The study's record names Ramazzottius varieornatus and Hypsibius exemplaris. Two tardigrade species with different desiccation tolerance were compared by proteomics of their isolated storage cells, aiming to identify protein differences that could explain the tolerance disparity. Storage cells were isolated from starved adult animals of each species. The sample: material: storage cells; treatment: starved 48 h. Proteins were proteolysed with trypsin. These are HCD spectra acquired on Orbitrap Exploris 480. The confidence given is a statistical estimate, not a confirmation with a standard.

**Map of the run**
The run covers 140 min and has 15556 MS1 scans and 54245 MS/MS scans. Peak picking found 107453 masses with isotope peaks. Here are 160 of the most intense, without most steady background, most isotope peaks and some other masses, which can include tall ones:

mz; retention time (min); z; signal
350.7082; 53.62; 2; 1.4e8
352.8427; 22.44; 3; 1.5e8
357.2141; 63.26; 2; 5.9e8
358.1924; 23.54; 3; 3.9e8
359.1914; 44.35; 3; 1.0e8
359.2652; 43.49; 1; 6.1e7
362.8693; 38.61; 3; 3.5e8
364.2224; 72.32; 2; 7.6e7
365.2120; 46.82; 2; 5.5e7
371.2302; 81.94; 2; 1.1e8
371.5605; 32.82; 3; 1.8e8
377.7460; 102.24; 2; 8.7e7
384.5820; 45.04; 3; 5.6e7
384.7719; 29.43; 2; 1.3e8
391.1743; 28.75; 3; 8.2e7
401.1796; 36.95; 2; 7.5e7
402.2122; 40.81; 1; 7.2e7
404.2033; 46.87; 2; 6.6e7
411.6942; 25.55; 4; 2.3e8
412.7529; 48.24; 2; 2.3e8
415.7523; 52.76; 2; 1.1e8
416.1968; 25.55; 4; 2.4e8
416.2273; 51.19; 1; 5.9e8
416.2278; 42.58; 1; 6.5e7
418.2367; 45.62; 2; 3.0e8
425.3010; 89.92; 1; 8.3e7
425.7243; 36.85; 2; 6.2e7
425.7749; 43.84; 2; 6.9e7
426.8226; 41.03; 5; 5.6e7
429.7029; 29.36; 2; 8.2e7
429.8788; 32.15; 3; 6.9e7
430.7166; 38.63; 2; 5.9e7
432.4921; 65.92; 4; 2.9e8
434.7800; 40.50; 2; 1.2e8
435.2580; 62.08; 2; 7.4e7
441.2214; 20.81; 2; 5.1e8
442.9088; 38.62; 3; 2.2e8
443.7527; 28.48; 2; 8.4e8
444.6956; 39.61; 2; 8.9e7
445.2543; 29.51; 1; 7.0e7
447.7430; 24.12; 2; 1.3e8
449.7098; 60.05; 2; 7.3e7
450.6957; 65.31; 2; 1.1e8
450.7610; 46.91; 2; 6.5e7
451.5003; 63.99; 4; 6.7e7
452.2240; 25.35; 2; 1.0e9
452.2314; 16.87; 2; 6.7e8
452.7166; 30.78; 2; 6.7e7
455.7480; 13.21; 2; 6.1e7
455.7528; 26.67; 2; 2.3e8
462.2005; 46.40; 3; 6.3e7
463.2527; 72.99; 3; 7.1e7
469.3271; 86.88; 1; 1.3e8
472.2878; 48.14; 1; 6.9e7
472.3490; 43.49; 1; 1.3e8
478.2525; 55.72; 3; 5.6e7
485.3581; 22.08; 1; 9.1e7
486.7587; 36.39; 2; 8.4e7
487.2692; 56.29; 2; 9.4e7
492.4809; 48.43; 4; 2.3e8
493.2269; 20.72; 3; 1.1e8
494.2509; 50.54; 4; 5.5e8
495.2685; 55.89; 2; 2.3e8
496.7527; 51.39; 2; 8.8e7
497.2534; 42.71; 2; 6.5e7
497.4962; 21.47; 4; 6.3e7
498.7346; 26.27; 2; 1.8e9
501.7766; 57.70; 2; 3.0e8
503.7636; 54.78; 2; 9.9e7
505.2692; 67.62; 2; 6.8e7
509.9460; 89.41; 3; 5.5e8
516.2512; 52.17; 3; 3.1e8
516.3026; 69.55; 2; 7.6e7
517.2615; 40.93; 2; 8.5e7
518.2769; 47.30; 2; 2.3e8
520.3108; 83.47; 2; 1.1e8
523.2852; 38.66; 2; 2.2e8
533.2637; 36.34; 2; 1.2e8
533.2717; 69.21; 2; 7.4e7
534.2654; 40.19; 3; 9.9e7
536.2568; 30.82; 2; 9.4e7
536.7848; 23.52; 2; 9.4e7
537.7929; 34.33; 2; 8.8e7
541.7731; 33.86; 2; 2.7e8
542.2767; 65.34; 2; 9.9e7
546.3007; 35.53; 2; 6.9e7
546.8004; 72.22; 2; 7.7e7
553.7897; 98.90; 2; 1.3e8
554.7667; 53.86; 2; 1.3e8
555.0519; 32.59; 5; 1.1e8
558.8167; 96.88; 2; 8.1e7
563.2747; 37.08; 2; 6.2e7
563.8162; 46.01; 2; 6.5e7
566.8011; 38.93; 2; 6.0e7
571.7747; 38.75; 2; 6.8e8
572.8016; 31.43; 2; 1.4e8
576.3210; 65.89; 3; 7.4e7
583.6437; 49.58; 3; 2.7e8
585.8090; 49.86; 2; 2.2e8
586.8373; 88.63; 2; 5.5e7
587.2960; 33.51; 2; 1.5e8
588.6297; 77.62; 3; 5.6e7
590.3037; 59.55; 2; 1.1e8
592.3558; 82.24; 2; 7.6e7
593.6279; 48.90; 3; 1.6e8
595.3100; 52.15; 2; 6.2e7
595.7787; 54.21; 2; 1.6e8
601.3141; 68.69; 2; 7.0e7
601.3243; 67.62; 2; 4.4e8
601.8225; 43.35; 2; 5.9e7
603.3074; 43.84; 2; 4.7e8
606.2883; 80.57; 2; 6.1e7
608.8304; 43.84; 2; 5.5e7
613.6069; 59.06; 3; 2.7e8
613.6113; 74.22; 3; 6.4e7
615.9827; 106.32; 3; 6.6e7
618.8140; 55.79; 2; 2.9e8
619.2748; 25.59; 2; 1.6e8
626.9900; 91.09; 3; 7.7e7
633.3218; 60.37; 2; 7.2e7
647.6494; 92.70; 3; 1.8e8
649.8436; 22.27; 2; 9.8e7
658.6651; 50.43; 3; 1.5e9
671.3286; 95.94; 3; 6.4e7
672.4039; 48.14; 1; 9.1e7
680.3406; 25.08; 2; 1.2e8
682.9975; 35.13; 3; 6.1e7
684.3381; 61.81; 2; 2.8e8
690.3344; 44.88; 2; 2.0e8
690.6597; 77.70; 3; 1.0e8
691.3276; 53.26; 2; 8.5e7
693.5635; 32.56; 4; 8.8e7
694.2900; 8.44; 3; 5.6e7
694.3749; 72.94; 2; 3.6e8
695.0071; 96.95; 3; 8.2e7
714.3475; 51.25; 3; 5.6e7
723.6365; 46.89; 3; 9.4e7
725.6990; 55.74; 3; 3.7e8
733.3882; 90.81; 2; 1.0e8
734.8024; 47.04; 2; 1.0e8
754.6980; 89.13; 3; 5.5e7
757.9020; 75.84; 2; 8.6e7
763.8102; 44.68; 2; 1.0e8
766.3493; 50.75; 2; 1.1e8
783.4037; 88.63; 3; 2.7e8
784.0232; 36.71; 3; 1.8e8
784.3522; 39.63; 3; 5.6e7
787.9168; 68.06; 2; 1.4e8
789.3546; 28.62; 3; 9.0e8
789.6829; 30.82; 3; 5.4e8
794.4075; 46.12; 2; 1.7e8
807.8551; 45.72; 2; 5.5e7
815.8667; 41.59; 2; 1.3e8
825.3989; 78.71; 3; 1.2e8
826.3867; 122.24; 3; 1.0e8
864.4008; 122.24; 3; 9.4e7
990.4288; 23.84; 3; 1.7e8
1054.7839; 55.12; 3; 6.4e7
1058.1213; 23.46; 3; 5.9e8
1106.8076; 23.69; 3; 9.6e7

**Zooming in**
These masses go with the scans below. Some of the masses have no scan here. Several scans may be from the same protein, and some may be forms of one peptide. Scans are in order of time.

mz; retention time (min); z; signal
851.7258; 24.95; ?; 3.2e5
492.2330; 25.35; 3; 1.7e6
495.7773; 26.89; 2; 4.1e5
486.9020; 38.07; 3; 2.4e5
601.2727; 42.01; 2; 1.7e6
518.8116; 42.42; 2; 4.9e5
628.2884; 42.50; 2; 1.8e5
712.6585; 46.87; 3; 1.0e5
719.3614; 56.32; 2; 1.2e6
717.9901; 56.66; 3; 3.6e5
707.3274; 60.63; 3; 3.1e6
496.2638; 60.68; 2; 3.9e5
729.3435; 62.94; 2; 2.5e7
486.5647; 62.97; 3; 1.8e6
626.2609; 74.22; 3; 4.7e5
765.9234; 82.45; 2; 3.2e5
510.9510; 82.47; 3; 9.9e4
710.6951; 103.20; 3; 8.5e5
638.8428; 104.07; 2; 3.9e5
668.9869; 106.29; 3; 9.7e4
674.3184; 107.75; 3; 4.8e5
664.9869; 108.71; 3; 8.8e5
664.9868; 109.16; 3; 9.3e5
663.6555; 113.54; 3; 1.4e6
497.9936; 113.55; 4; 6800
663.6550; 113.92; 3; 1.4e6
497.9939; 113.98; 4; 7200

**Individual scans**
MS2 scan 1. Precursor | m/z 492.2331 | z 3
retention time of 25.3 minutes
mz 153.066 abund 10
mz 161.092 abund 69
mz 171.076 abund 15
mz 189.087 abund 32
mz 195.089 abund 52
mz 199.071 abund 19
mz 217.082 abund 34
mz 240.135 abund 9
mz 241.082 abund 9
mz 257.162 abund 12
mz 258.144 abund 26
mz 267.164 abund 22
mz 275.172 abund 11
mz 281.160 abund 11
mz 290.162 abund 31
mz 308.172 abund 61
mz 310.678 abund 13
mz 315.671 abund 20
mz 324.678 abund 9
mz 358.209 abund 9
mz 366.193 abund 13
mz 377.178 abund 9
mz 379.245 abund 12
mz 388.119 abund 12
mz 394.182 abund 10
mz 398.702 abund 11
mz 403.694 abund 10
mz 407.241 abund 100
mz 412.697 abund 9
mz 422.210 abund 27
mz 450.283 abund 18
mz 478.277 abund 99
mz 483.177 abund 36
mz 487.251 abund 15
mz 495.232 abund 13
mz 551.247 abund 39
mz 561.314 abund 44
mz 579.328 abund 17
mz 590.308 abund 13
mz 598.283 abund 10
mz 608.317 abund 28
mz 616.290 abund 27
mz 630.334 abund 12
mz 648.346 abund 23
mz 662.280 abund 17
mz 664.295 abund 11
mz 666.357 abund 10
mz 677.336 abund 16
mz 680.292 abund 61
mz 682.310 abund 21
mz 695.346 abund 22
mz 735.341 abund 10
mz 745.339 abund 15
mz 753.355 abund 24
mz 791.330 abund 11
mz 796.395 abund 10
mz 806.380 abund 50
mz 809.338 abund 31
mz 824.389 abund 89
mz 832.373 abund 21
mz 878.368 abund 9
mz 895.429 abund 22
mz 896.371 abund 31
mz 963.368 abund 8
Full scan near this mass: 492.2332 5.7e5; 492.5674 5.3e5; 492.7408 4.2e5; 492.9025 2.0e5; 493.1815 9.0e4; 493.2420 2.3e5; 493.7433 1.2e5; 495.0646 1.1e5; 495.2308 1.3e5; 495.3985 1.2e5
Fragment ions: 275.172 y(2), 422.210 y(3), 551.247 y(4), 680.292 y(5), 809.338 y(6), 896.371 y(7), 195.089 b(2), 308.172 b(3), 407.241 b(4), 478.277 b(5), 579.328 b(6), 290.162 b(6)(2+), 666.357 b(7), 257.162 y(2)-18, 258.144 y(2)-17, 358.209 y(3)-64, 487.251 y(4)-64, 616.290 y(5)-64, 662.280 y(5)-18, 745.339 y(6)-64, 791.330 y(6)-18, 832.373 y(7)-64, 878.368 y(7)-18, 561.314 b(6)-18, 281.160 b(6)-18(2+), 648.346 b(7)-18, 324.678 b(7)-18(2+), 379.245 a(4), 450.283 a(5), 161.092 int(TS-28), 171.076 int(TS-18), 189.087 int(TS), 199.071 int(SE-18), 217.082 int(SE)
Best hit: HGLVATSEEEM(+15.99)QK, probability 99%
Protein: glutathione transferase (RvY_16447-1, A0A1D1VZB8)

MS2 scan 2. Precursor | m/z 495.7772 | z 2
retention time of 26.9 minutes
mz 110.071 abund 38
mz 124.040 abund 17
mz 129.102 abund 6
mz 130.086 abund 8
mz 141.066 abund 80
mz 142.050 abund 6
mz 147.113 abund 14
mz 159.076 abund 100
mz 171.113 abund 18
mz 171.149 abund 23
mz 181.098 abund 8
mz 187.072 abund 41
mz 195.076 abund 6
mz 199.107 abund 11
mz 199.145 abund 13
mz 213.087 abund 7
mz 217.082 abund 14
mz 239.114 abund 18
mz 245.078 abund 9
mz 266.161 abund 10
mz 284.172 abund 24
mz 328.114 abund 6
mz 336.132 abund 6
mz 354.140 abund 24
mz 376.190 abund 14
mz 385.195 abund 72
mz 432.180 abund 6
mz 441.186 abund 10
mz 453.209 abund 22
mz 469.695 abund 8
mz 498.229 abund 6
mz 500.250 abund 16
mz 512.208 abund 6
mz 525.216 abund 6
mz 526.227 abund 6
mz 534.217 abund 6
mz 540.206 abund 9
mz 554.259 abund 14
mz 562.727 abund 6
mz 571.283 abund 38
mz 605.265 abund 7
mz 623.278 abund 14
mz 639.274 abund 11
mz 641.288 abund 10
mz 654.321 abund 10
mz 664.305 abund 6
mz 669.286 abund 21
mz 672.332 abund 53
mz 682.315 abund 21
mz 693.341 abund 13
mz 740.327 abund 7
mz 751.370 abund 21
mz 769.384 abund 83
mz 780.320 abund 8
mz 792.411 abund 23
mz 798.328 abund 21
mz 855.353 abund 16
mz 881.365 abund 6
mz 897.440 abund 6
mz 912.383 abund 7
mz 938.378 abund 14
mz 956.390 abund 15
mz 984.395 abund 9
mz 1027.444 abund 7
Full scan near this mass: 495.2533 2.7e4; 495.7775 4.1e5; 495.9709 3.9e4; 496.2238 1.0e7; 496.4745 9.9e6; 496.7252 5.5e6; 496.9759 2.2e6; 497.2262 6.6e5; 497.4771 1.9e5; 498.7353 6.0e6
Fragment ions: nothing assigned
Best hit: unassigned

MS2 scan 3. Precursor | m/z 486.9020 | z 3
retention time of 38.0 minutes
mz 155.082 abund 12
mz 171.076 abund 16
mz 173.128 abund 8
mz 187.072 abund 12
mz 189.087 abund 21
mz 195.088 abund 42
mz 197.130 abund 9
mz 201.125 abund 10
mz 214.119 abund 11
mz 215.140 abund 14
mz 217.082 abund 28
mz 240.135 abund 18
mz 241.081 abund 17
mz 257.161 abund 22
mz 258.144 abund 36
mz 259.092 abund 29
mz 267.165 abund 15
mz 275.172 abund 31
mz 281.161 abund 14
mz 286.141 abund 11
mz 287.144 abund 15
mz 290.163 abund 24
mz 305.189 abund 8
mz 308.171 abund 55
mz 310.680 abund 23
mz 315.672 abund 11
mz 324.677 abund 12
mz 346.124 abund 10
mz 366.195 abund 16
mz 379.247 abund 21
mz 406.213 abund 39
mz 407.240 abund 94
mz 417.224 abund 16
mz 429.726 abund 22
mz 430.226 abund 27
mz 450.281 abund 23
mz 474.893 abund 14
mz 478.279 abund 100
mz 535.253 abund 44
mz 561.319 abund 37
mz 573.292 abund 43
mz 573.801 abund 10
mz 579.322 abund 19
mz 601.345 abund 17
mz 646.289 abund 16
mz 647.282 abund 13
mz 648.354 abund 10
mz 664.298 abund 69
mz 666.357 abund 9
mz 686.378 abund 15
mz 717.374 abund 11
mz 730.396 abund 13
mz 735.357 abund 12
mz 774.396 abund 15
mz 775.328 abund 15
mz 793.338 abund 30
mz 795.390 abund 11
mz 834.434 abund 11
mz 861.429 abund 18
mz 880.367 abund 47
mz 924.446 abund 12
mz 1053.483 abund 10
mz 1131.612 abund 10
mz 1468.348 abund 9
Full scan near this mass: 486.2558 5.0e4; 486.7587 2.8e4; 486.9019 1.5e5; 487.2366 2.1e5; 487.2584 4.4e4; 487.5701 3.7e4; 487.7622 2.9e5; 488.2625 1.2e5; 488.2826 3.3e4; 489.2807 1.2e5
Compared with scan 1, this peptide measures about 15.99 Da lighter. Shared peaks include scan 1's b(2), b(3), b(4), b(5), b(6), b(6)(2+), b(7) and y(2). Moved by the same mass: that scan's y(3) to 406.213, y(4) to 535.253, y(5) to 664.298, y(6) to 793.338, y(7) to 880.367.
Fragment ions: 275.172 y(2), 406.213 y(3), 535.253 y(4), 664.298 y(5), 793.338 y(6), 880.367 y(7), 195.088 b(2), 308.171 b(3), 407.240 b(4), 478.279 b(5), 579.322 b(6), 290.163 b(6)(2+), 666.357 b(7), 795.390 b(8), 924.446 b(9), 1053.483 b(10), 257.161 y(2)-18, 258.144 y(2)-17, 646.289 y(5)-18, 647.282 y(5)-17, 775.328 y(6)-18, 561.319 b(6)-18, 281.161 b(6)-18(2+), 648.354 b(7)-18, 324.677 b(7)-18(2+), 379.247 a(4), 450.281 a(5), 171.076 int(TS-18), 189.087 int(TS), 217.082 int(SE), 241.081 int(EE-18), 259.092 int(EE), 346.124 int(SEE)
Best hit: HGLVATSEEEMQK, probability 99%
Protein: glutathione transferase (RvY_16447-1, A0A1D1VZB8)

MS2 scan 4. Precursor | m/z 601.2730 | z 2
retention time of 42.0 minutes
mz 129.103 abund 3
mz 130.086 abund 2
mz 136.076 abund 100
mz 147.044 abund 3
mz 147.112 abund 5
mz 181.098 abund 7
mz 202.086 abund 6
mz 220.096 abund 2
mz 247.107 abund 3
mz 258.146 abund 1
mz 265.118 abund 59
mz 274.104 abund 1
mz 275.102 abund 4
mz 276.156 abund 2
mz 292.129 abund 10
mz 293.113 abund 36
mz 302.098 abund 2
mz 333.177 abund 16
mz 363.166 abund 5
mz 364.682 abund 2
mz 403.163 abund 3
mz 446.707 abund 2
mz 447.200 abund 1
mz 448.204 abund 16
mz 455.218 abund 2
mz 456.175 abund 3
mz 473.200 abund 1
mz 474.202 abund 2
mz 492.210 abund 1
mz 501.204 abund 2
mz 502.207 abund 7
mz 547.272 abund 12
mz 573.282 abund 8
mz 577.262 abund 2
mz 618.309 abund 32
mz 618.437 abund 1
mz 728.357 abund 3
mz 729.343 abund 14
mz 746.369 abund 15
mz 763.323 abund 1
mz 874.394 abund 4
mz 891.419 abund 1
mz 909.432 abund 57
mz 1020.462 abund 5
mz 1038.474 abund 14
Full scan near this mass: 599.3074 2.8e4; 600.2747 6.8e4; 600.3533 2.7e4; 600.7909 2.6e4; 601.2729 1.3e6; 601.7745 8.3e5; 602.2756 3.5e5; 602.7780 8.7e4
Fragment ions: 147.112 y(1), 276.156 y(2), 333.177 y(3), 448.204 y(4), 547.272 y(5), 618.309 y(6), 746.369 y(7), 909.432 y(8), 455.218 y(8)(2+), 1038.474 y(9), 293.113 b(2), 456.175 b(3), 129.103 y(1)-18, 130.086 y(1)-17, 258.146 y(2)-18, 728.357 y(7)-18, 729.343 y(7)-17, 364.682 y(7)-18(2+), 891.419 y(8)-18, 446.707 y(8)-17(2+), 1020.462 y(9)-18, 275.102 b(2)-18, 265.118 a(2), 292.129 int(YQ), 302.098 int(DGE), 363.166 int(YQA), 492.210 int(EYQA), 136.076 imm(Y)
Best hit: YEYQAVDGEK, probability 99%
Protein: glutathione transferase (RvY_16447-1, A0A1D1VZB8)

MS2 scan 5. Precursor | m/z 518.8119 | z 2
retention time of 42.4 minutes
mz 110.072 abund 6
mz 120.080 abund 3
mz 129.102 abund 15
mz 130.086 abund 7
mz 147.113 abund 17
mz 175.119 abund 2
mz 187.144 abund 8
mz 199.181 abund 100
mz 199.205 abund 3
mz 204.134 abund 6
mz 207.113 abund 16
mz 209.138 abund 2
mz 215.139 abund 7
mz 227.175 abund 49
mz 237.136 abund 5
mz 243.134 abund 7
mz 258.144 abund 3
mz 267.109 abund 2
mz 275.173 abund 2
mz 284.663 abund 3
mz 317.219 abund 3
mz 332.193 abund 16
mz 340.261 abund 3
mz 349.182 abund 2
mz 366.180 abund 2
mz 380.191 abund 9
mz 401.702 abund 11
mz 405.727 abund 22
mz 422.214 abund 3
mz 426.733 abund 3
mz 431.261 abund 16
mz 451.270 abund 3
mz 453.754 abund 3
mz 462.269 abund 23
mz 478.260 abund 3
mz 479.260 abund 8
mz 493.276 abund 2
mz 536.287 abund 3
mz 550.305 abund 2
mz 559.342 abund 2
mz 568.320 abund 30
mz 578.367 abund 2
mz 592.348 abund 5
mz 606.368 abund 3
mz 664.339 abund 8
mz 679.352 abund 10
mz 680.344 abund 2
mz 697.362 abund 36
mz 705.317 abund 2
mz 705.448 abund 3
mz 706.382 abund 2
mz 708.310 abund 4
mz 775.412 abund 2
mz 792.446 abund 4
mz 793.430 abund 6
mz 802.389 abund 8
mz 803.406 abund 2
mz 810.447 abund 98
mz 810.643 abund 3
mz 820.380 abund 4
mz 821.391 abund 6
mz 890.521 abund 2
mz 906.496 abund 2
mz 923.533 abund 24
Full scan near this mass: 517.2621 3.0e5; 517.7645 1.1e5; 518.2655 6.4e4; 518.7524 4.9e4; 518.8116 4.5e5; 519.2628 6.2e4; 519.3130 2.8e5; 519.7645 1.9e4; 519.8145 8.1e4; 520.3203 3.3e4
Fragment ions: 147.113 y(1), 275.173 y(2), 332.193 y(3), 431.261 y(4), 568.320 y(5), 284.663 y(5)(2+), 697.362 y(6), 349.182 y(6)(2+), 810.447 y(7), 405.727 y(7)(2+), 923.533 y(8), 462.269 y(8)(2+), 227.175 b(2), 340.261 b(3), 129.102 y(1)-18, 130.086 y(1)-17, 258.144 y(2)-17, 679.352 y(6)-18, 453.754 y(8)-17(2+), 199.181 a(2), 209.138 int(HV-28), 215.139 int(LE-28), 237.136 int(HV), 243.134 int(LE), 267.109 int(EH), 366.180 int(EHV), 380.191 int(LEH), 422.214 int(HVGQ), 479.260 int(LEHV), 493.276 int(LLEH), 110.072 imm(H)
Best hit: LLLEHVGQK, probability 99%
Protein: glutathione transferase (RvY_16447-1, A0A1D1VZB8)

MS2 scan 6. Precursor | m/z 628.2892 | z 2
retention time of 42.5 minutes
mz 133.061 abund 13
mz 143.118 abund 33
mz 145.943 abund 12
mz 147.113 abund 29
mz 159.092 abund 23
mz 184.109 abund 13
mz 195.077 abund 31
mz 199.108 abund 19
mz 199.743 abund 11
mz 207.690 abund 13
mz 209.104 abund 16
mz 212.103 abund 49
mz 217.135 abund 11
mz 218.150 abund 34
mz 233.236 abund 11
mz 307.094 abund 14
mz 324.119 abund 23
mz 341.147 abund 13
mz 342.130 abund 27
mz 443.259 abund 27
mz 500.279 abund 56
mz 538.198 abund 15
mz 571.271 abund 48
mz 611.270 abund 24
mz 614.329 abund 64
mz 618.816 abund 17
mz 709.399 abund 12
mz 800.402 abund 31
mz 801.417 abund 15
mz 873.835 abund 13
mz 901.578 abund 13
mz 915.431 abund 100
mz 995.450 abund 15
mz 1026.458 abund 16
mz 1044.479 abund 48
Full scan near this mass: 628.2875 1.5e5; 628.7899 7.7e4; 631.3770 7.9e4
Fragment ions: 147.113 y(1), 218.150 y(2), 443.259 y(4), 500.279 y(5), 614.329 y(6), 800.402 y(7), 915.431 y(8), 1044.479 y(9), 571.271 y(10)(2+), 212.103 b(2), 341.147 b(3), 1026.458 y(9)-18, 195.077 b(2)-17, 324.119 b(3)-17, 184.109 a(2), 342.130 int(PED), 159.092 imm(W)
Best hit: NPEDWNGPQAK, probability 99%
Protein: glutathione transferase (RvY_16447-1, A0A1D1VZB8)

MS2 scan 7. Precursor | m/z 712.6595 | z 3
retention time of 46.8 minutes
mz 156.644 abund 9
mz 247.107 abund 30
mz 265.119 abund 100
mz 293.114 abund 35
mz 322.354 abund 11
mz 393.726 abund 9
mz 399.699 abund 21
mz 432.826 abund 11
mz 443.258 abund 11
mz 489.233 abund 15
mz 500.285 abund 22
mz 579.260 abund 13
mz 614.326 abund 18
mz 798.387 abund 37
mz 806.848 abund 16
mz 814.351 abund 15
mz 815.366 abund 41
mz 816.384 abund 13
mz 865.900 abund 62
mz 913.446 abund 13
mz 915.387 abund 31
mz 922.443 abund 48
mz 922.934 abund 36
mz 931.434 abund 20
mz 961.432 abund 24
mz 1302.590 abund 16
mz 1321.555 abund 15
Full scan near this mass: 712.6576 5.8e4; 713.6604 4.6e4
Compared with scan 6, the neutral mass is about 880.39 Da heavier. Recurring here: scan 6's y(4), y(5) and y(6).
Fragment ions: 443.258 y(4), 500.285 y(5), 614.326 y(6), 816.384 y(7), 931.434 y(8), 579.260 y(10)(2+), 815.366 y(14)(2+), 865.900 y(15)(2+), 922.443 y(16)(2+), 293.114 b(2), 806.848 y(14)-17(2+), 489.233 b(4)-18, 961.432 b(8)-18, 265.119 a(2)
Best hit: EYLTSDRNPEDW(+15.99)NGPQAK, probability 85% or something unlisted, probability 15%
Protein: glutathione transferase (RvY_16447-1, A0A1D1VZB8)

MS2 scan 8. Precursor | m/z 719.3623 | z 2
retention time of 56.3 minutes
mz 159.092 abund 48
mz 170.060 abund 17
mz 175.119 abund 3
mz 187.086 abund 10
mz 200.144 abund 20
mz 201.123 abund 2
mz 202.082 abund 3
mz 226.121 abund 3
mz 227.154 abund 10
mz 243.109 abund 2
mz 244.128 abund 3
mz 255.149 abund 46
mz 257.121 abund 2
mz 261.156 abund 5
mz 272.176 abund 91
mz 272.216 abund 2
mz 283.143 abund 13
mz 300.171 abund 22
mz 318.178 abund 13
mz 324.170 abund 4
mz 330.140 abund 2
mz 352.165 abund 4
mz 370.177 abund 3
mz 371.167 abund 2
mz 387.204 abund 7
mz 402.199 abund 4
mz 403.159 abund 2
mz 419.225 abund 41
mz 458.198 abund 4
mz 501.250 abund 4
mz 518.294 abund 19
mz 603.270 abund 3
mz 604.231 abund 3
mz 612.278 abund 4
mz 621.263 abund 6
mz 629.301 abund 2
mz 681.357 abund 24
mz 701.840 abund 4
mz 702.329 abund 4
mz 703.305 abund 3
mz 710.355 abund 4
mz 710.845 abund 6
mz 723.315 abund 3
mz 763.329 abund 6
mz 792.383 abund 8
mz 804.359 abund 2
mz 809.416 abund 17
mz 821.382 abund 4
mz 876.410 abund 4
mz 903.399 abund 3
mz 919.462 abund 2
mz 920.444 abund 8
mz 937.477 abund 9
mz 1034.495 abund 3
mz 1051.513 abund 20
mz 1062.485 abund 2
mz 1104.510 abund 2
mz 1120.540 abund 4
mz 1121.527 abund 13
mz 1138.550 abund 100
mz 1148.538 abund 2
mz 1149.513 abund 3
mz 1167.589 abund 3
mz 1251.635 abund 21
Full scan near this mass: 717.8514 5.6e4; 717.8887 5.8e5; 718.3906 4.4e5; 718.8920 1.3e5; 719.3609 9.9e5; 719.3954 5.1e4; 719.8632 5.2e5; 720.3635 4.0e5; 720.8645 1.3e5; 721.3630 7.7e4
Fragment ions: 261.156 y(2), 318.178 y(3), 419.225 y(4), 518.294 y(5), 681.357 y(6), 809.416 y(7), 937.477 y(8), 1051.513 y(9), 1138.550 y(10), 1251.635 y(11), 300.171 b(2), 387.204 b(3), 501.250 b(4), 629.301 b(5), 1120.540 b(9), 244.128 y(2)-17, 402.199 y(4)-17, 792.383 y(7)-17, 919.462 y(8)-18, 1034.495 y(9)-17, 1121.527 y(10)-17, 612.278 b(5)-17, 903.399 b(7)-17, 272.176 a(2), 710.355 precursor-18(2+), 710.845 precursor-17(2+), 201.123 int(LS), 202.082 int(SN), 243.109 int(NQ), 330.140 int(SNQ), 371.167 int(NQQ), 458.198 int(SNQQ), 159.092 imm(W)
Best hit: WLSNQQYVTGNK, probability 99%
Protein: glutathione transferase (RvY_16447-1, A0A1D1VZB8)

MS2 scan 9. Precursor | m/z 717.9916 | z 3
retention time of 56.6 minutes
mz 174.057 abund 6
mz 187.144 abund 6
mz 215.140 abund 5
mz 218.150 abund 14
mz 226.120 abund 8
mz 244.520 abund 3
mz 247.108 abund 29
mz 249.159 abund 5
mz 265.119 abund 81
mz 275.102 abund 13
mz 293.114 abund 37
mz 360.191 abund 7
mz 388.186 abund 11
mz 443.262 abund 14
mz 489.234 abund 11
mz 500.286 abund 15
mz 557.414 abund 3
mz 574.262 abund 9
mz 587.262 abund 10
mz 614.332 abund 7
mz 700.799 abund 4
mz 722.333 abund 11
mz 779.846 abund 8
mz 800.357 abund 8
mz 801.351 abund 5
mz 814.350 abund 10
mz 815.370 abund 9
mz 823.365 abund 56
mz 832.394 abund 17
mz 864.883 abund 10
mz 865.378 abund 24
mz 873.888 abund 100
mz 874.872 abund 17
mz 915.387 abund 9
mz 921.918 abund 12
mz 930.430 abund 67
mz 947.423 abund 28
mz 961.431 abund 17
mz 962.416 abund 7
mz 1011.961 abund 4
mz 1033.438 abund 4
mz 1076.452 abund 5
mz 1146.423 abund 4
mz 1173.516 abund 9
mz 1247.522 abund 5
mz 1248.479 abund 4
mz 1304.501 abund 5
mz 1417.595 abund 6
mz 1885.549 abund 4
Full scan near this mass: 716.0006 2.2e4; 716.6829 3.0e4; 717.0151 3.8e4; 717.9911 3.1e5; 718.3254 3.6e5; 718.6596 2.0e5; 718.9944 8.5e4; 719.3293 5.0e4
Compared with scan 7, this peptide measures about 16.00 Da heavier. The peaks in common include scan 7's b(2), y(4) and y(5). Moved by the same mass, divided by the ion's charge: scan 7's y(7) to 832.394, y(8) to 947.423, y(10)(2+) to 587.262, y(14)(2+) to 823.365, y(15)(2+) to 873.888.
Fragment ions: 218.150 y(2), 443.262 y(4), 500.286 y(5), 832.394 y(7), 947.423 y(8), 1173.516 y(10), 587.262 y(10)(2+), 722.333 y(12)(2+), 779.846 y(13)(2+), 823.365 y(14)(2+), 873.888 y(15)(2+), 930.430 y(16)(2+), 1011.961 y(17)(2+), 293.114 b(2), 815.370 y(7)-17, 864.883 y(15)-18(2+), 865.378 y(15)-17(2+), 921.918 y(16)-17(2+), 275.102 b(2)-18, 388.186 b(3)-18, 489.234 b(4)-18, 961.431 b(8)-18, 962.416 b(8)-17, 265.119 a(2), 187.144 int(LT-28), 215.140 int(LT), 226.120 int(PQ)
Best hit: EYLTSDRNPEDW(+31.99)NGPQAK, probability 90%
Protein: glutathione transferase (RvY_16447-1, A0A1D1VZB8)

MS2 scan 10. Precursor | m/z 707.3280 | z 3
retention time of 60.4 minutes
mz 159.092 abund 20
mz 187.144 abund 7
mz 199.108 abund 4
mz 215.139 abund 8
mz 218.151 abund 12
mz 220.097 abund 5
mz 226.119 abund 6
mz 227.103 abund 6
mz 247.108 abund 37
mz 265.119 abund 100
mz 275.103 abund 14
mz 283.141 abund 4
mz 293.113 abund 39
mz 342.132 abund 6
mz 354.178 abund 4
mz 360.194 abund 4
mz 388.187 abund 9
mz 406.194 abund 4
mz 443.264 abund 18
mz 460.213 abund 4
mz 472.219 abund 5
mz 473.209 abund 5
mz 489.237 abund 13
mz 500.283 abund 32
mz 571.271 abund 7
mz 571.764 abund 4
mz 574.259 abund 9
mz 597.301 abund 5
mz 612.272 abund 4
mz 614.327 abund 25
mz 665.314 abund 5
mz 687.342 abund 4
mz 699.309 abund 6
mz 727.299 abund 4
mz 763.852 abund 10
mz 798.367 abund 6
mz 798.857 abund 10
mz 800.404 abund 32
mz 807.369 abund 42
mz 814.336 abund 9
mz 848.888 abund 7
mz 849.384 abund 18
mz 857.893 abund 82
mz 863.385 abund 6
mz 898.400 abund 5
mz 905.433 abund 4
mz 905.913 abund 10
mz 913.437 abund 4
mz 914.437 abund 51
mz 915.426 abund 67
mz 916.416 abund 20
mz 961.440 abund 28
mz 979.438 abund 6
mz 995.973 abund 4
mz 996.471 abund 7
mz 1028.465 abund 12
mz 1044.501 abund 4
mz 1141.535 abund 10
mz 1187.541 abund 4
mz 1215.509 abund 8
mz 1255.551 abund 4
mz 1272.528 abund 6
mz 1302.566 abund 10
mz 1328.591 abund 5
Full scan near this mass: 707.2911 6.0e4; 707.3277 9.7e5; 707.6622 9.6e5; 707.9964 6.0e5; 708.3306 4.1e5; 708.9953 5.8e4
Against scan 7, the neutral mass is about 15.99 Da lighter. Shared peaks include that scan's b(2), y(4), y(5) and y(6). Moved by the same mass, divided by the ion's charge: scan 7's y(7) to 800.404, y(8) to 915.426, y(10)(2+) to 571.271, y(14)(2+) to 807.369, y(15)(2+) to 857.893.
Fragment ions: 218.151 y(2), 443.264 y(4), 500.283 y(5), 614.327 y(6), 800.404 y(7), 915.426 y(8), 1141.535 y(10), 571.271 y(10)(2+), 763.852 y(13)(2+), 807.369 y(14)(2+), 857.893 y(15)(2+), 914.437 y(16)(2+), 995.973 y(17)(2+), 293.113 b(2), 406.194 b(3), 979.438 b(8), 597.301 y(6)-17, 898.400 y(8)-17, 798.367 y(14)-18(2+), 798.857 y(14)-17(2+), 848.888 y(15)-18(2+), 849.384 y(15)-17(2+), 905.433 y(16)-18(2+), 905.913 y(16)-17(2+), 275.103 b(2)-18, 388.187 b(3)-18, 489.237 b(4)-18, 961.440 b(8)-18, 1187.541 b(10)-18, 1302.566 b(11)-18, 265.119 a(2), 187.144 int(LT-28), 199.108 int(PE-28), 215.139 int(LT), 226.119 int(PQ), 227.103 int(PE), 283.141 int(GPQ), 342.132 int(PED), 354.178 int(GPQA), 460.213 int(TSDR), 473.209 int(SDRN), 159.092 imm(W), 996.471 y(17)(2+) iso1
Best hit: EYLTSDRNPEDWNGPQAK, probability 99%
Protein: glutathione transferase (RvY_16447-1, A0A1D1VZB8)

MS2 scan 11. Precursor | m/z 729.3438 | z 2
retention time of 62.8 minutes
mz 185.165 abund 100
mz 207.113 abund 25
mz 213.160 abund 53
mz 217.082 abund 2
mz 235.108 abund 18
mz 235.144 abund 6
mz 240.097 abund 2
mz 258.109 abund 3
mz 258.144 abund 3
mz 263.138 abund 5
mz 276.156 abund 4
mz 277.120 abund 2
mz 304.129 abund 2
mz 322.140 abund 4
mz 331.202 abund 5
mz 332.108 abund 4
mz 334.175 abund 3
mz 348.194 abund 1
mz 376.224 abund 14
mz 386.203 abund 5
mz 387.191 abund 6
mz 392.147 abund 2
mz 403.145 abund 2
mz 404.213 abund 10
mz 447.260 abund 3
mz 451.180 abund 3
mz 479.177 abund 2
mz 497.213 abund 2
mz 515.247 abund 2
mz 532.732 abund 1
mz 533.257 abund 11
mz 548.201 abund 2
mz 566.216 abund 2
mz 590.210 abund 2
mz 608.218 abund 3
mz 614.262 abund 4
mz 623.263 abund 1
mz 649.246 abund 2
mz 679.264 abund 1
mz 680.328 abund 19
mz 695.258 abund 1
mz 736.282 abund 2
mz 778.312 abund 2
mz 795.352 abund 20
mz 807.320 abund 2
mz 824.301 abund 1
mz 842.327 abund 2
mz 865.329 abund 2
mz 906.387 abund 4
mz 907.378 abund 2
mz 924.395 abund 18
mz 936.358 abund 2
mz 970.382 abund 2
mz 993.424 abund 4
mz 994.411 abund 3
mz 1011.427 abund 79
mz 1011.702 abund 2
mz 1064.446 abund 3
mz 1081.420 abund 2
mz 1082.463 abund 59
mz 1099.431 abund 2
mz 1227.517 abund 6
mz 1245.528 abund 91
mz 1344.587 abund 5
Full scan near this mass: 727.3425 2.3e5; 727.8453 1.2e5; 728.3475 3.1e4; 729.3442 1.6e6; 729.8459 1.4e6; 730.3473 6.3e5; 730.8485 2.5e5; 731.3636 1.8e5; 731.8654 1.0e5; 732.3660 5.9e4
Fragment ions: 276.156 y(2), 404.213 y(3), 533.257 y(4), 680.328 y(5), 795.352 y(6), 924.395 y(7), 1011.427 y(8), 1082.463 y(9), 1245.528 y(10), 623.263 y(10)(2+), 1344.587 y(11), 213.160 b(2), 376.224 b(3), 447.260 b(4), 258.144 y(2)-18, 386.203 y(3)-18, 387.191 y(3)-17, 515.247 y(4)-18, 906.387 y(7)-18, 993.424 y(8)-18, 497.213 y(8)-18(2+), 1064.446 y(9)-18, 532.732 y(9)-18(2+), 1227.517 y(10)-18, 614.262 y(10)-18(2+), 185.165 a(2), 207.113 int(YA-28), 217.082 int(SE), 235.108 int(YA), 235.144 int(VY-28), 240.097 int(EQ-18), 258.109 int(EQ), 263.138 int(VY), 277.120 int(FE), 304.129 int(YAS-18), 322.140 int(YAS), 332.108 int(SED), 334.175 int(VYA), 392.147 int(EDF), 403.145 int(ASED), 451.180 int(YASE), 479.177 int(SEDF)
Best hit: LVYASEDFEQEK, probability 99%
Protein: glutathione transferase (RvY_16447-1, A0A1D1VZB8)

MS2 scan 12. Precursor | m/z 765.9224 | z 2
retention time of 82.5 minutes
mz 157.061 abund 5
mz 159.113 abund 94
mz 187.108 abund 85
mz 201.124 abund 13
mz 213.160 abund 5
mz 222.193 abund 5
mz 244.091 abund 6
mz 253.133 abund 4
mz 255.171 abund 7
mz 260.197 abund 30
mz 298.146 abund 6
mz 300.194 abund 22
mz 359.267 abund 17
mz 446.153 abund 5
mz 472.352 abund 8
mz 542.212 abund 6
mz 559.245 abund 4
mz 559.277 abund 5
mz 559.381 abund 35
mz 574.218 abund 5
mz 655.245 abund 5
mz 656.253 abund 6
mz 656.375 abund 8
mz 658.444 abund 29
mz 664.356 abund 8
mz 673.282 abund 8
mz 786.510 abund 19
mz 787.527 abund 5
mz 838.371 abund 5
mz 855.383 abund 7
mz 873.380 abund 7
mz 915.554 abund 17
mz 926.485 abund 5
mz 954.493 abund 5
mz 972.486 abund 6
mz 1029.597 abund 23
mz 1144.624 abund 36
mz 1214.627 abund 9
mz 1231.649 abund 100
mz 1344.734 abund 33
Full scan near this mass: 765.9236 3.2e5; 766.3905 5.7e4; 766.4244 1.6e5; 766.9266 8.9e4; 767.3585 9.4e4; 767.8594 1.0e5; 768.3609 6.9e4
Fragment ions: 260.197 y(2), 359.267 y(3), 472.352 y(4), 559.381 y(5), 658.444 y(6), 786.510 y(7), 915.554 y(8), 1029.597 y(9), 1144.624 y(10), 1231.649 y(11), 1344.734 y(12), 187.108 b(2), 300.194 b(3), 1214.627 y(11)-17, 664.356 y(12)-17(2+), 855.383 b(8)-18, 159.113 a(2), 201.124 int(LS), 213.160 int(VL), 244.091 int(NE), 446.153 int(SDNE)
Best hit: SVLSDNEQVSIVLK, probability 99%
Protein: Histidine ammonia-lyase (RvY_08233-1, A0A1D1VAU1)

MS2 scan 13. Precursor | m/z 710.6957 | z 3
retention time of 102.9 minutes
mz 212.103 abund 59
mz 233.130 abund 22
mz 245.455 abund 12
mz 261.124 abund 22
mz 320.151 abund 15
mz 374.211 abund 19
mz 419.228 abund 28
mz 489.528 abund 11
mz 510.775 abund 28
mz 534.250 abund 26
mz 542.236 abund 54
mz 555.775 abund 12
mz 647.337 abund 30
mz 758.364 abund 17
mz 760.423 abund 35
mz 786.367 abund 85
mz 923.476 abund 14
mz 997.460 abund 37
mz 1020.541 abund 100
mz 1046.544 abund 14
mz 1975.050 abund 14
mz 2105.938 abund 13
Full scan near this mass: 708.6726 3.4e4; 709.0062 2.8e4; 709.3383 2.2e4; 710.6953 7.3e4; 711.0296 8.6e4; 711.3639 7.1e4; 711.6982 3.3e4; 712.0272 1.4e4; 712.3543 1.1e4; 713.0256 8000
Fragment ions: 419.228 y(4), 534.250 y(5), 647.337 y(6), 760.423 y(7), 923.476 y(8), 1020.541 y(9), 510.775 y(9)(2+), 542.236 b(5), 320.151 b(6)(2+), 786.367 b(7), 997.460 b(9), 555.775 b(10)(2+), 1046.544 b(10)-64, 758.364 a(7), 212.103 int(PN), 233.130 int(PY-28), 261.124 int(PY), 374.211 int(LPY)
Best hit: HSM(+15.99)GLPFPNLPYLIDGNTK, probability 99%
Protein: glutathione transferase (RvY_16447-1, A0A1D1VZB8)

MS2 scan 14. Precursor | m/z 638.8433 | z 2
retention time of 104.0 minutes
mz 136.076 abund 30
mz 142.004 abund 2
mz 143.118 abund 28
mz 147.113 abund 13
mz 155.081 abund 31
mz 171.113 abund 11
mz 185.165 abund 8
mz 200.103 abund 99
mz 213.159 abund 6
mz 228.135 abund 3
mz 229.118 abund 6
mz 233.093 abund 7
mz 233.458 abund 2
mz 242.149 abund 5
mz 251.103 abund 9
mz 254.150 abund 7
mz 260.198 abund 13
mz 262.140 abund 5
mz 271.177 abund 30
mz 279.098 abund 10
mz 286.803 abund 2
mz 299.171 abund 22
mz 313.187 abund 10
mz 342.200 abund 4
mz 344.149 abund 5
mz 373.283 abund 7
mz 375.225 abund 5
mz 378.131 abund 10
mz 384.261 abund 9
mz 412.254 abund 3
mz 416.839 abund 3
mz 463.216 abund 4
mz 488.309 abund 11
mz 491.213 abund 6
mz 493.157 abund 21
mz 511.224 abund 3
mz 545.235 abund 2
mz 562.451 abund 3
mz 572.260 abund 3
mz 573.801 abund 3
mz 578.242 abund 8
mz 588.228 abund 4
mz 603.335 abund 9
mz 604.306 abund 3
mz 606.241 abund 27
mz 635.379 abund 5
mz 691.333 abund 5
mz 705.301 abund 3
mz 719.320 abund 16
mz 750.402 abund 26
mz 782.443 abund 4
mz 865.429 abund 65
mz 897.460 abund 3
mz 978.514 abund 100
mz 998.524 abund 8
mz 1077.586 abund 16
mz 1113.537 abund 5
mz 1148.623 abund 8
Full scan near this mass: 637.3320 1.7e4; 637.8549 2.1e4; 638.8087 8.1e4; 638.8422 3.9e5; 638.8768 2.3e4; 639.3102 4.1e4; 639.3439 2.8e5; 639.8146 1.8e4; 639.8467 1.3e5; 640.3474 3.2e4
Fragment ions: 147.113 y(1), 260.198 y(2), 373.283 y(3), 488.309 y(4), 603.335 y(5), 750.402 y(6), 865.429 y(7), 978.514 y(8), 1077.586 y(9), 1148.623 y(10), 200.103 b(3), 299.171 b(4), 412.254 b(5), 271.177 a(4), 384.261 a(5), 143.118 int(AV-28), 171.113 int(AV), 185.165 int(VL-28), 213.159 int(VL), 229.118 int(LD), 242.149 int(AAV), 342.200 int(DII), 378.131 int(DFD), 491.213 int(LDFD), 493.157 int(DFDD)
Best hit: GAAVLDFDDIIK, probability 99%
Protein: Histidine ammonia-lyase (RvY_08233-1, A0A1D1VAU1)

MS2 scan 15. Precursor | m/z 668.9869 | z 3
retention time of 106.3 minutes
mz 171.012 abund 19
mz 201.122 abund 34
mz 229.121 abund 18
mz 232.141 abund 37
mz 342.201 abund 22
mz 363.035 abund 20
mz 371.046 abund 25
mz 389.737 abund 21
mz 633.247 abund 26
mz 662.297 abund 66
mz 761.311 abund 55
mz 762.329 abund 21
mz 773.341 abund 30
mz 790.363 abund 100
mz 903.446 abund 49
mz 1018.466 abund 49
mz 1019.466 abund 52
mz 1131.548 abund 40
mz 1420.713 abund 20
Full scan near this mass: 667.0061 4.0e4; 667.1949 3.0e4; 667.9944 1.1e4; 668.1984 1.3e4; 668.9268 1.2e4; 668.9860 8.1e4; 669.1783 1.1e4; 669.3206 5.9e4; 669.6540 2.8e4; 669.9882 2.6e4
Fragment ions: 232.141 y(2), 662.297 y(5), 790.363 y(6), 903.446 y(7), 1018.466 y(8), 1131.548 y(9), 761.311 b(7), 773.341 y(6)-17, 342.201 int(LLD), 1019.466 y(8) iso1
Best hit: QDM(+15.99)VDGVLLDIQNNW(+15.99)GR, probability 40% or something unlisted, probability 60%
Protein: glutathione transferase (RvY_16447-1, A0A1D1VZB8), if the peptide is right

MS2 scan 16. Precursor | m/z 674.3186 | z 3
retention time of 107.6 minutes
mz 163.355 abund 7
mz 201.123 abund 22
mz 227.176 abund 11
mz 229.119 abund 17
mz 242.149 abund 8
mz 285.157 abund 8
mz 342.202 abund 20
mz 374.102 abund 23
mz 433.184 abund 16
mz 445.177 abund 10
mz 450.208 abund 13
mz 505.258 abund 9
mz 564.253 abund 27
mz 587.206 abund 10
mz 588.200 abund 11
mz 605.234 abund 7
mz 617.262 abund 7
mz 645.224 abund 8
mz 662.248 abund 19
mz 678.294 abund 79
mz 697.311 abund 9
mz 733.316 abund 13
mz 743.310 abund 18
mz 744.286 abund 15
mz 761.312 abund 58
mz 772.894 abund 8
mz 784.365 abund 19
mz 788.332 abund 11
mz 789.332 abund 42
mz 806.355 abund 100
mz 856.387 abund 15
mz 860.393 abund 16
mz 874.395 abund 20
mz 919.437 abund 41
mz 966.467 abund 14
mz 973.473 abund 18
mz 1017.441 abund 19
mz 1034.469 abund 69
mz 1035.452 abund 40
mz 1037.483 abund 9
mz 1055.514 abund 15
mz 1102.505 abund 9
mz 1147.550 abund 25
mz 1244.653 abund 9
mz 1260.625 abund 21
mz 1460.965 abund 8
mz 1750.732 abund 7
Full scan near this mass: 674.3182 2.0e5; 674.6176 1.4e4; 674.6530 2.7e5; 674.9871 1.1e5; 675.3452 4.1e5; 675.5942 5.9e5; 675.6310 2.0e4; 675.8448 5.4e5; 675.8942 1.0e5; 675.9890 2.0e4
Fragment ions: 450.208 y(3), 564.253 y(4), 678.294 y(5), 806.355 y(6), 919.437 y(7), 1034.469 y(8), 1147.550 y(9), 1260.625 y(10), 662.248 b(6), 761.312 b(7), 874.395 b(8), 1102.505 b(10), 433.184 y(3)-17, 789.332 y(6)-17, 1017.441 y(8)-17, 374.102 b(3)-17, 587.206 b(5)-18, 588.200 b(5)-17, 645.224 b(6)-17, 697.311 b(7)-64, 743.310 b(7)-18, 744.286 b(7)-17, 856.387 b(8)-18, 733.316 a(7), 201.123 int(LD-28), 227.176 int(LL), 229.119 int(LD), 242.149 int(IQ), 342.202 int(LLD)
Best hit: QDM(+15.99)VDGVLLDIQNNW(+31.99)GR, probability 85% or something unlisted, probability 15%
Protein: glutathione transferase (RvY_16447-1, A0A1D1VZB8)

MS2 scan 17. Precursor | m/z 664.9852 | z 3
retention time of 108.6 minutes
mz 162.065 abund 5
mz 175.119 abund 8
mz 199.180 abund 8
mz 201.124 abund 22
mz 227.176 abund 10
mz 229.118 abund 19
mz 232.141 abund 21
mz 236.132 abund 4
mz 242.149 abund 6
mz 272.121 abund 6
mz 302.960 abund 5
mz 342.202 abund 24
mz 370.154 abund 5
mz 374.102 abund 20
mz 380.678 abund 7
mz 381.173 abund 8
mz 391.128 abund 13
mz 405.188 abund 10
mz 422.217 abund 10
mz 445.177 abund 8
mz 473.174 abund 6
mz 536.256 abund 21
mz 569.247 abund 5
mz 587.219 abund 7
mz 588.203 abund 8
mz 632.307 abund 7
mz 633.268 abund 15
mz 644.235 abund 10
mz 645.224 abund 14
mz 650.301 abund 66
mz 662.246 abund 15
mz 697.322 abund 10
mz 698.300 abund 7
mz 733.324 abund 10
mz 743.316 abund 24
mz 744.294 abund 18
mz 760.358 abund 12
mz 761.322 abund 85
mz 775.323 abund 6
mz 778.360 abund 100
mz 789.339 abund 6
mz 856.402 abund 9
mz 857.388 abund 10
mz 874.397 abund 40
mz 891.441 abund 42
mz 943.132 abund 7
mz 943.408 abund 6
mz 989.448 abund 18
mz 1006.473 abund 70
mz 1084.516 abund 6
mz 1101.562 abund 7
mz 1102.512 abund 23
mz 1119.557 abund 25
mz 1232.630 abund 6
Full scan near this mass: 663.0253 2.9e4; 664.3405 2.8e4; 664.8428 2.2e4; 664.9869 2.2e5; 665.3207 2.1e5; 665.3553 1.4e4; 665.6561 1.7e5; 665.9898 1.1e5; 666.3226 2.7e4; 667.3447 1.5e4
Relative to scan 16, the neutral mass is about 28.00 Da lighter. Recurring here: that scan's b(6), b(7), b(8) and b(10). Moved by the same mass: scan 16's y(3) to 422.217, y(4) to 536.256, y(5) to 650.301, y(6) to 778.360, y(7) to 891.441.
Fragment ions: 175.119 y(1), 232.141 y(2), 422.217 y(3), 536.256 y(4), 650.301 y(5), 778.360 y(6), 891.441 y(7), 1006.473 y(8), 1119.557 y(9), 1232.630 y(10), 391.128 b(3), 662.246 b(6), 761.322 b(7), 874.397 b(8), 1102.512 b(10), 405.188 y(3)-17, 633.268 y(5)-17, 381.173 y(6)-17(2+), 989.448 y(8)-17, 374.102 b(3)-17, 473.174 b(4)-17, 587.219 b(5)-18, 588.203 b(5)-17, 644.235 b(6)-18, 645.224 b(6)-17, 744.294 b(7)-17, 733.324 a(7), 199.180 int(LL-28), 201.124 int(LD-28), 227.176 int(LL), 229.118 int(LD), 242.149 int(IQ), 342.202 int(LLD)
Best hit: QDM(+15.99)VDGVLLDIQNNW(+3.99)GR, probability 90%
Protein: glutathione transferase (RvY_16447-1, A0A1D1VZB8)

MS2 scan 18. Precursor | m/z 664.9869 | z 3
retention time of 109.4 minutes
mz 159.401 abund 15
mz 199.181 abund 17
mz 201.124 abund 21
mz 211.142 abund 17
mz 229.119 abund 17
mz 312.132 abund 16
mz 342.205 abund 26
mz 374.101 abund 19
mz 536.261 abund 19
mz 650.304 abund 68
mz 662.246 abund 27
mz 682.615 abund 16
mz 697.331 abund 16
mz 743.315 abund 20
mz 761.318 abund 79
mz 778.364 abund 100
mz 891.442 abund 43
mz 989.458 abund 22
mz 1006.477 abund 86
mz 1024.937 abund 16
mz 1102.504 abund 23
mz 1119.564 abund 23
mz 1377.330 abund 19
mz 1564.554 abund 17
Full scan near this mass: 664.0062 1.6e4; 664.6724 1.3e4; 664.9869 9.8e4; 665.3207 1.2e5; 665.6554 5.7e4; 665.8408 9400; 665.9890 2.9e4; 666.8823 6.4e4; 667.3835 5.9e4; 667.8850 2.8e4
Same precursor as scan 17. The peaks in common include scan 17's b(6), b(7), y(4), y(5), y(6), y(7), y(8) and y(9).
Fragment ions: 536.261 y(4), 650.304 y(5), 778.364 y(6), 891.442 y(7), 1006.477 y(8), 1119.564 y(9), 662.246 b(6), 761.318 b(7), 989.458 y(8)-17, 374.101 b(3)-17, 201.124 int(LD-28), 229.119 int(LD), 342.205 int(LLD)
Best hit: QDM(+15.99)VDGVLLDIQNNW(+3.99)GR, probability 85% or something unlisted, probability 15%
Protein: glutathione transferase (RvY_16447-1, A0A1D1VZB8)

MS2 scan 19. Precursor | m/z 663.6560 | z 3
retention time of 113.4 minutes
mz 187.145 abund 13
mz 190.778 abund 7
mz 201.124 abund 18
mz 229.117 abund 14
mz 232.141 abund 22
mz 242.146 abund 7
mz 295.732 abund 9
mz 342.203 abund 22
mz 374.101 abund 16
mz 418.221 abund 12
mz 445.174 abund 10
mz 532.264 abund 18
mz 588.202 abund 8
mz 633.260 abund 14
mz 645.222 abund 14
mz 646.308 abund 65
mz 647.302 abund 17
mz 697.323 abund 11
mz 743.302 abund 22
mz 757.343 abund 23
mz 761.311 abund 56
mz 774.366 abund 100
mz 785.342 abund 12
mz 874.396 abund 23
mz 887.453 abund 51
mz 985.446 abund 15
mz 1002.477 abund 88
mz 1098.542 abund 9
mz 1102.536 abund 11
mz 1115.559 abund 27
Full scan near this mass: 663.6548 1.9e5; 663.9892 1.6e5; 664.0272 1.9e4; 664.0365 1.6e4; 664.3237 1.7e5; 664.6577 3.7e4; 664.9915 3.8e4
Against scan 17, the neutral mass is about 3.99 Da lighter. The peaks in common include that scan's b(7), b(8) and y(2). Moved by the same mass: scan 17's y(3) to 418.221, y(4) to 532.264, y(5) to 646.308, y(6) to 774.366, y(7) to 887.453.
Fragment ions: 232.141 y(2), 418.221 y(3), 532.264 y(4), 646.308 y(5), 774.366 y(6), 887.453 y(7), 1002.477 y(8), 1115.559 y(9), 761.311 b(7), 874.396 b(8), 757.343 y(6)-17, 985.446 y(8)-17, 1098.542 y(9)-17, 374.101 b(3)-17, 588.202 b(5)-17, 645.222 b(6)-17, 743.302 b(7)-18, 201.124 int(LD-28), 229.117 int(LD), 342.203 int(LLD)
Best hit: QDM(+15.99)VDGVLLDIQNNWGR, probability 99%
Protein: glutathione transferase (RvY_16447-1, A0A1D1VZB8)

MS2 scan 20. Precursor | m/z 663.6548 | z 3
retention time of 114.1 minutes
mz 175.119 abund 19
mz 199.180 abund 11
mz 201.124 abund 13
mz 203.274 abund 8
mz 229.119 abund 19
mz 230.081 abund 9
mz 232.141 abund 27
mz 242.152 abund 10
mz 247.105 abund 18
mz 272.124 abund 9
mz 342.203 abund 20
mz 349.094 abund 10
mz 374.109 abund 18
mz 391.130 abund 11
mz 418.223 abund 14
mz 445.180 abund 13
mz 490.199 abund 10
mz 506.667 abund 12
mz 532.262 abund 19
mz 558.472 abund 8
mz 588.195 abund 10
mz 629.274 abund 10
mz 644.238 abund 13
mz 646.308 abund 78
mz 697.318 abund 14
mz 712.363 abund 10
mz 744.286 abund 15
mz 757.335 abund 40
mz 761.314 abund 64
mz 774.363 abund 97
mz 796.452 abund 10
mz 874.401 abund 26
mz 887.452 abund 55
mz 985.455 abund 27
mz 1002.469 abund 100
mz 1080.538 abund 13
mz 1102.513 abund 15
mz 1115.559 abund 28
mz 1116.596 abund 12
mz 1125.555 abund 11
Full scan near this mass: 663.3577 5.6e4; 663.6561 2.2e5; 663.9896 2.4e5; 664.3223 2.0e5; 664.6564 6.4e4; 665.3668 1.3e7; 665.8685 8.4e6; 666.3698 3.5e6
Same precursor as scan 19. The peaks in common include scan 19's y(2), y(3), y(4), y(5), y(6), y(7), y(8) and y(9).
Fragment ions: 175.119 y(1), 232.141 y(2), 418.223 y(3), 532.262 y(4), 646.308 y(5), 774.363 y(6), 887.452 y(7), 1002.469 y(8), 1115.559 y(9), 391.130 b(3), 490.199 b(4), 761.314 b(7), 874.401 b(8), 1102.513 b(10), 629.274 y(5)-17, 757.335 y(6)-17, 985.455 y(8)-17, 374.109 b(3)-17, 588.195 b(5)-17, 644.238 b(6)-18, 697.318 b(7)-64, 744.286 b(7)-17, 201.124 int(LD-28), 229.119 int(LD), 242.152 int(IQ), 272.124 int(VDG), 342.203 int(LLD)
Best hit: QDM(+15.99)VDGVLLDIQNNWGR, probability 99%
Protein: glutathione transferase (RvY_16447-1, A0A1D1VZB8)

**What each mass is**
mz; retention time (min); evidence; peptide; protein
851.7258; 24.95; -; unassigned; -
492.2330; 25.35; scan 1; HGLVATSEEEM(+15.99)QK; glutathione transferase (A0A1D1VZB8)
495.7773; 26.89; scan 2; unassigned; -
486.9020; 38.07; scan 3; HGLVATSEEEMQK; glutathione transferase (A0A1D1VZB8)
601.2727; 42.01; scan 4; YEYQAVDGEK; glutathione transferase (A0A1D1VZB8)
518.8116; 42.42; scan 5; LLLEHVGQK; glutathione transferase (A0A1D1VZB8)
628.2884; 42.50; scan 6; NPEDWNGPQAK; glutathione transferase (A0A1D1VZB8)
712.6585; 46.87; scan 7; EYLTSDRNPEDW(+15.99)NGPQAK; glutathione transferase (A0A1D1VZB8)
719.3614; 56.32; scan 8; WLSNQQYVTGNK; glutathione transferase (A0A1D1VZB8)
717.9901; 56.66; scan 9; EYLTSDRNPEDW(+31.99)NGPQAK; glutathione transferase (A0A1D1VZB8)
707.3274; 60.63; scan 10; EYLTSDRNPEDWNGPQAK; glutathione transferase (A0A1D1VZB8)
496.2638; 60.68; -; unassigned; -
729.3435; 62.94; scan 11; LVYASEDFEQEK; glutathione transferase (A0A1D1VZB8)
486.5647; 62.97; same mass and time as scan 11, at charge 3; LVYASEDFEQEK; glutathione transferase (A0A1D1VZB8)
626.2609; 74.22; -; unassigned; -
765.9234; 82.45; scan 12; SVLSDNEQVSIVLK; Histidine ammonia-lyase (A0A1D1VAU1)
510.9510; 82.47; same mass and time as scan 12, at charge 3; SVLSDNEQVSIVLK; Histidine ammonia-lyase (A0A1D1VAU1)
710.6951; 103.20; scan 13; HSM(+15.99)GLPFPNLPYLIDGNTK; glutathione transferase (A0A1D1VZB8)
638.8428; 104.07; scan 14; GAAVLDFDDIIK; Histidine ammonia-lyase (A0A1D1VAU1)
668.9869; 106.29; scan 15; QDM(+15.99)VDGVLLDIQNNW(+15.99)GR (only a guess); glutathione transferase (A0A1D1VZB8), if the peptide is right
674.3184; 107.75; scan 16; QDM(+15.99)VDGVLLDIQNNW(+31.99)GR; glutathione transferase (A0A1D1VZB8)
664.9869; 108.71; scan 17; QDM(+15.99)VDGVLLDIQNNW(+3.99)GR; glutathione transferase (A0A1D1VZB8)
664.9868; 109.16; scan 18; QDM(+15.99)VDGVLLDIQNNW(+3.99)GR; glutathione transferase (A0A1D1VZB8)
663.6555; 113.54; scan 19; QDM(+15.99)VDGVLLDIQNNWGR; glutathione transferase (A0A1D1VZB8)
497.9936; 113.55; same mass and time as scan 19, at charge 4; QDM(+15.99)VDGVLLDIQNNWGR; glutathione transferase (A0A1D1VZB8)
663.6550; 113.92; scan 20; QDM(+15.99)VDGVLLDIQNNWGR; glutathione transferase (A0A1D1VZB8)
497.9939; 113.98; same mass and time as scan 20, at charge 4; QDM(+15.99)VDGVLLDIQNNWGR; glutathione transferase (A0A1D1VZB8)

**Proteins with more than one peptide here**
- Scans 1, 3, 4, 5, 6, 7, 8, 9, 10, 11, 13, 16, 17, 18, 19 and 20: 9 peptides of glutathione transferase (RvY_16447-1, A0A1D1VZB8). These scans cover residues 25-43, 50-68, 83-124, 141-152 and 196-213 of its 219 residues. Scan 15 may belong here too.
- Scans 12 and 14: 2 peptides of Histidine ammonia-lyase (RvY_08233-1, A0A1D1VAU1). These scans cover residues 54-79 of its 663 residues.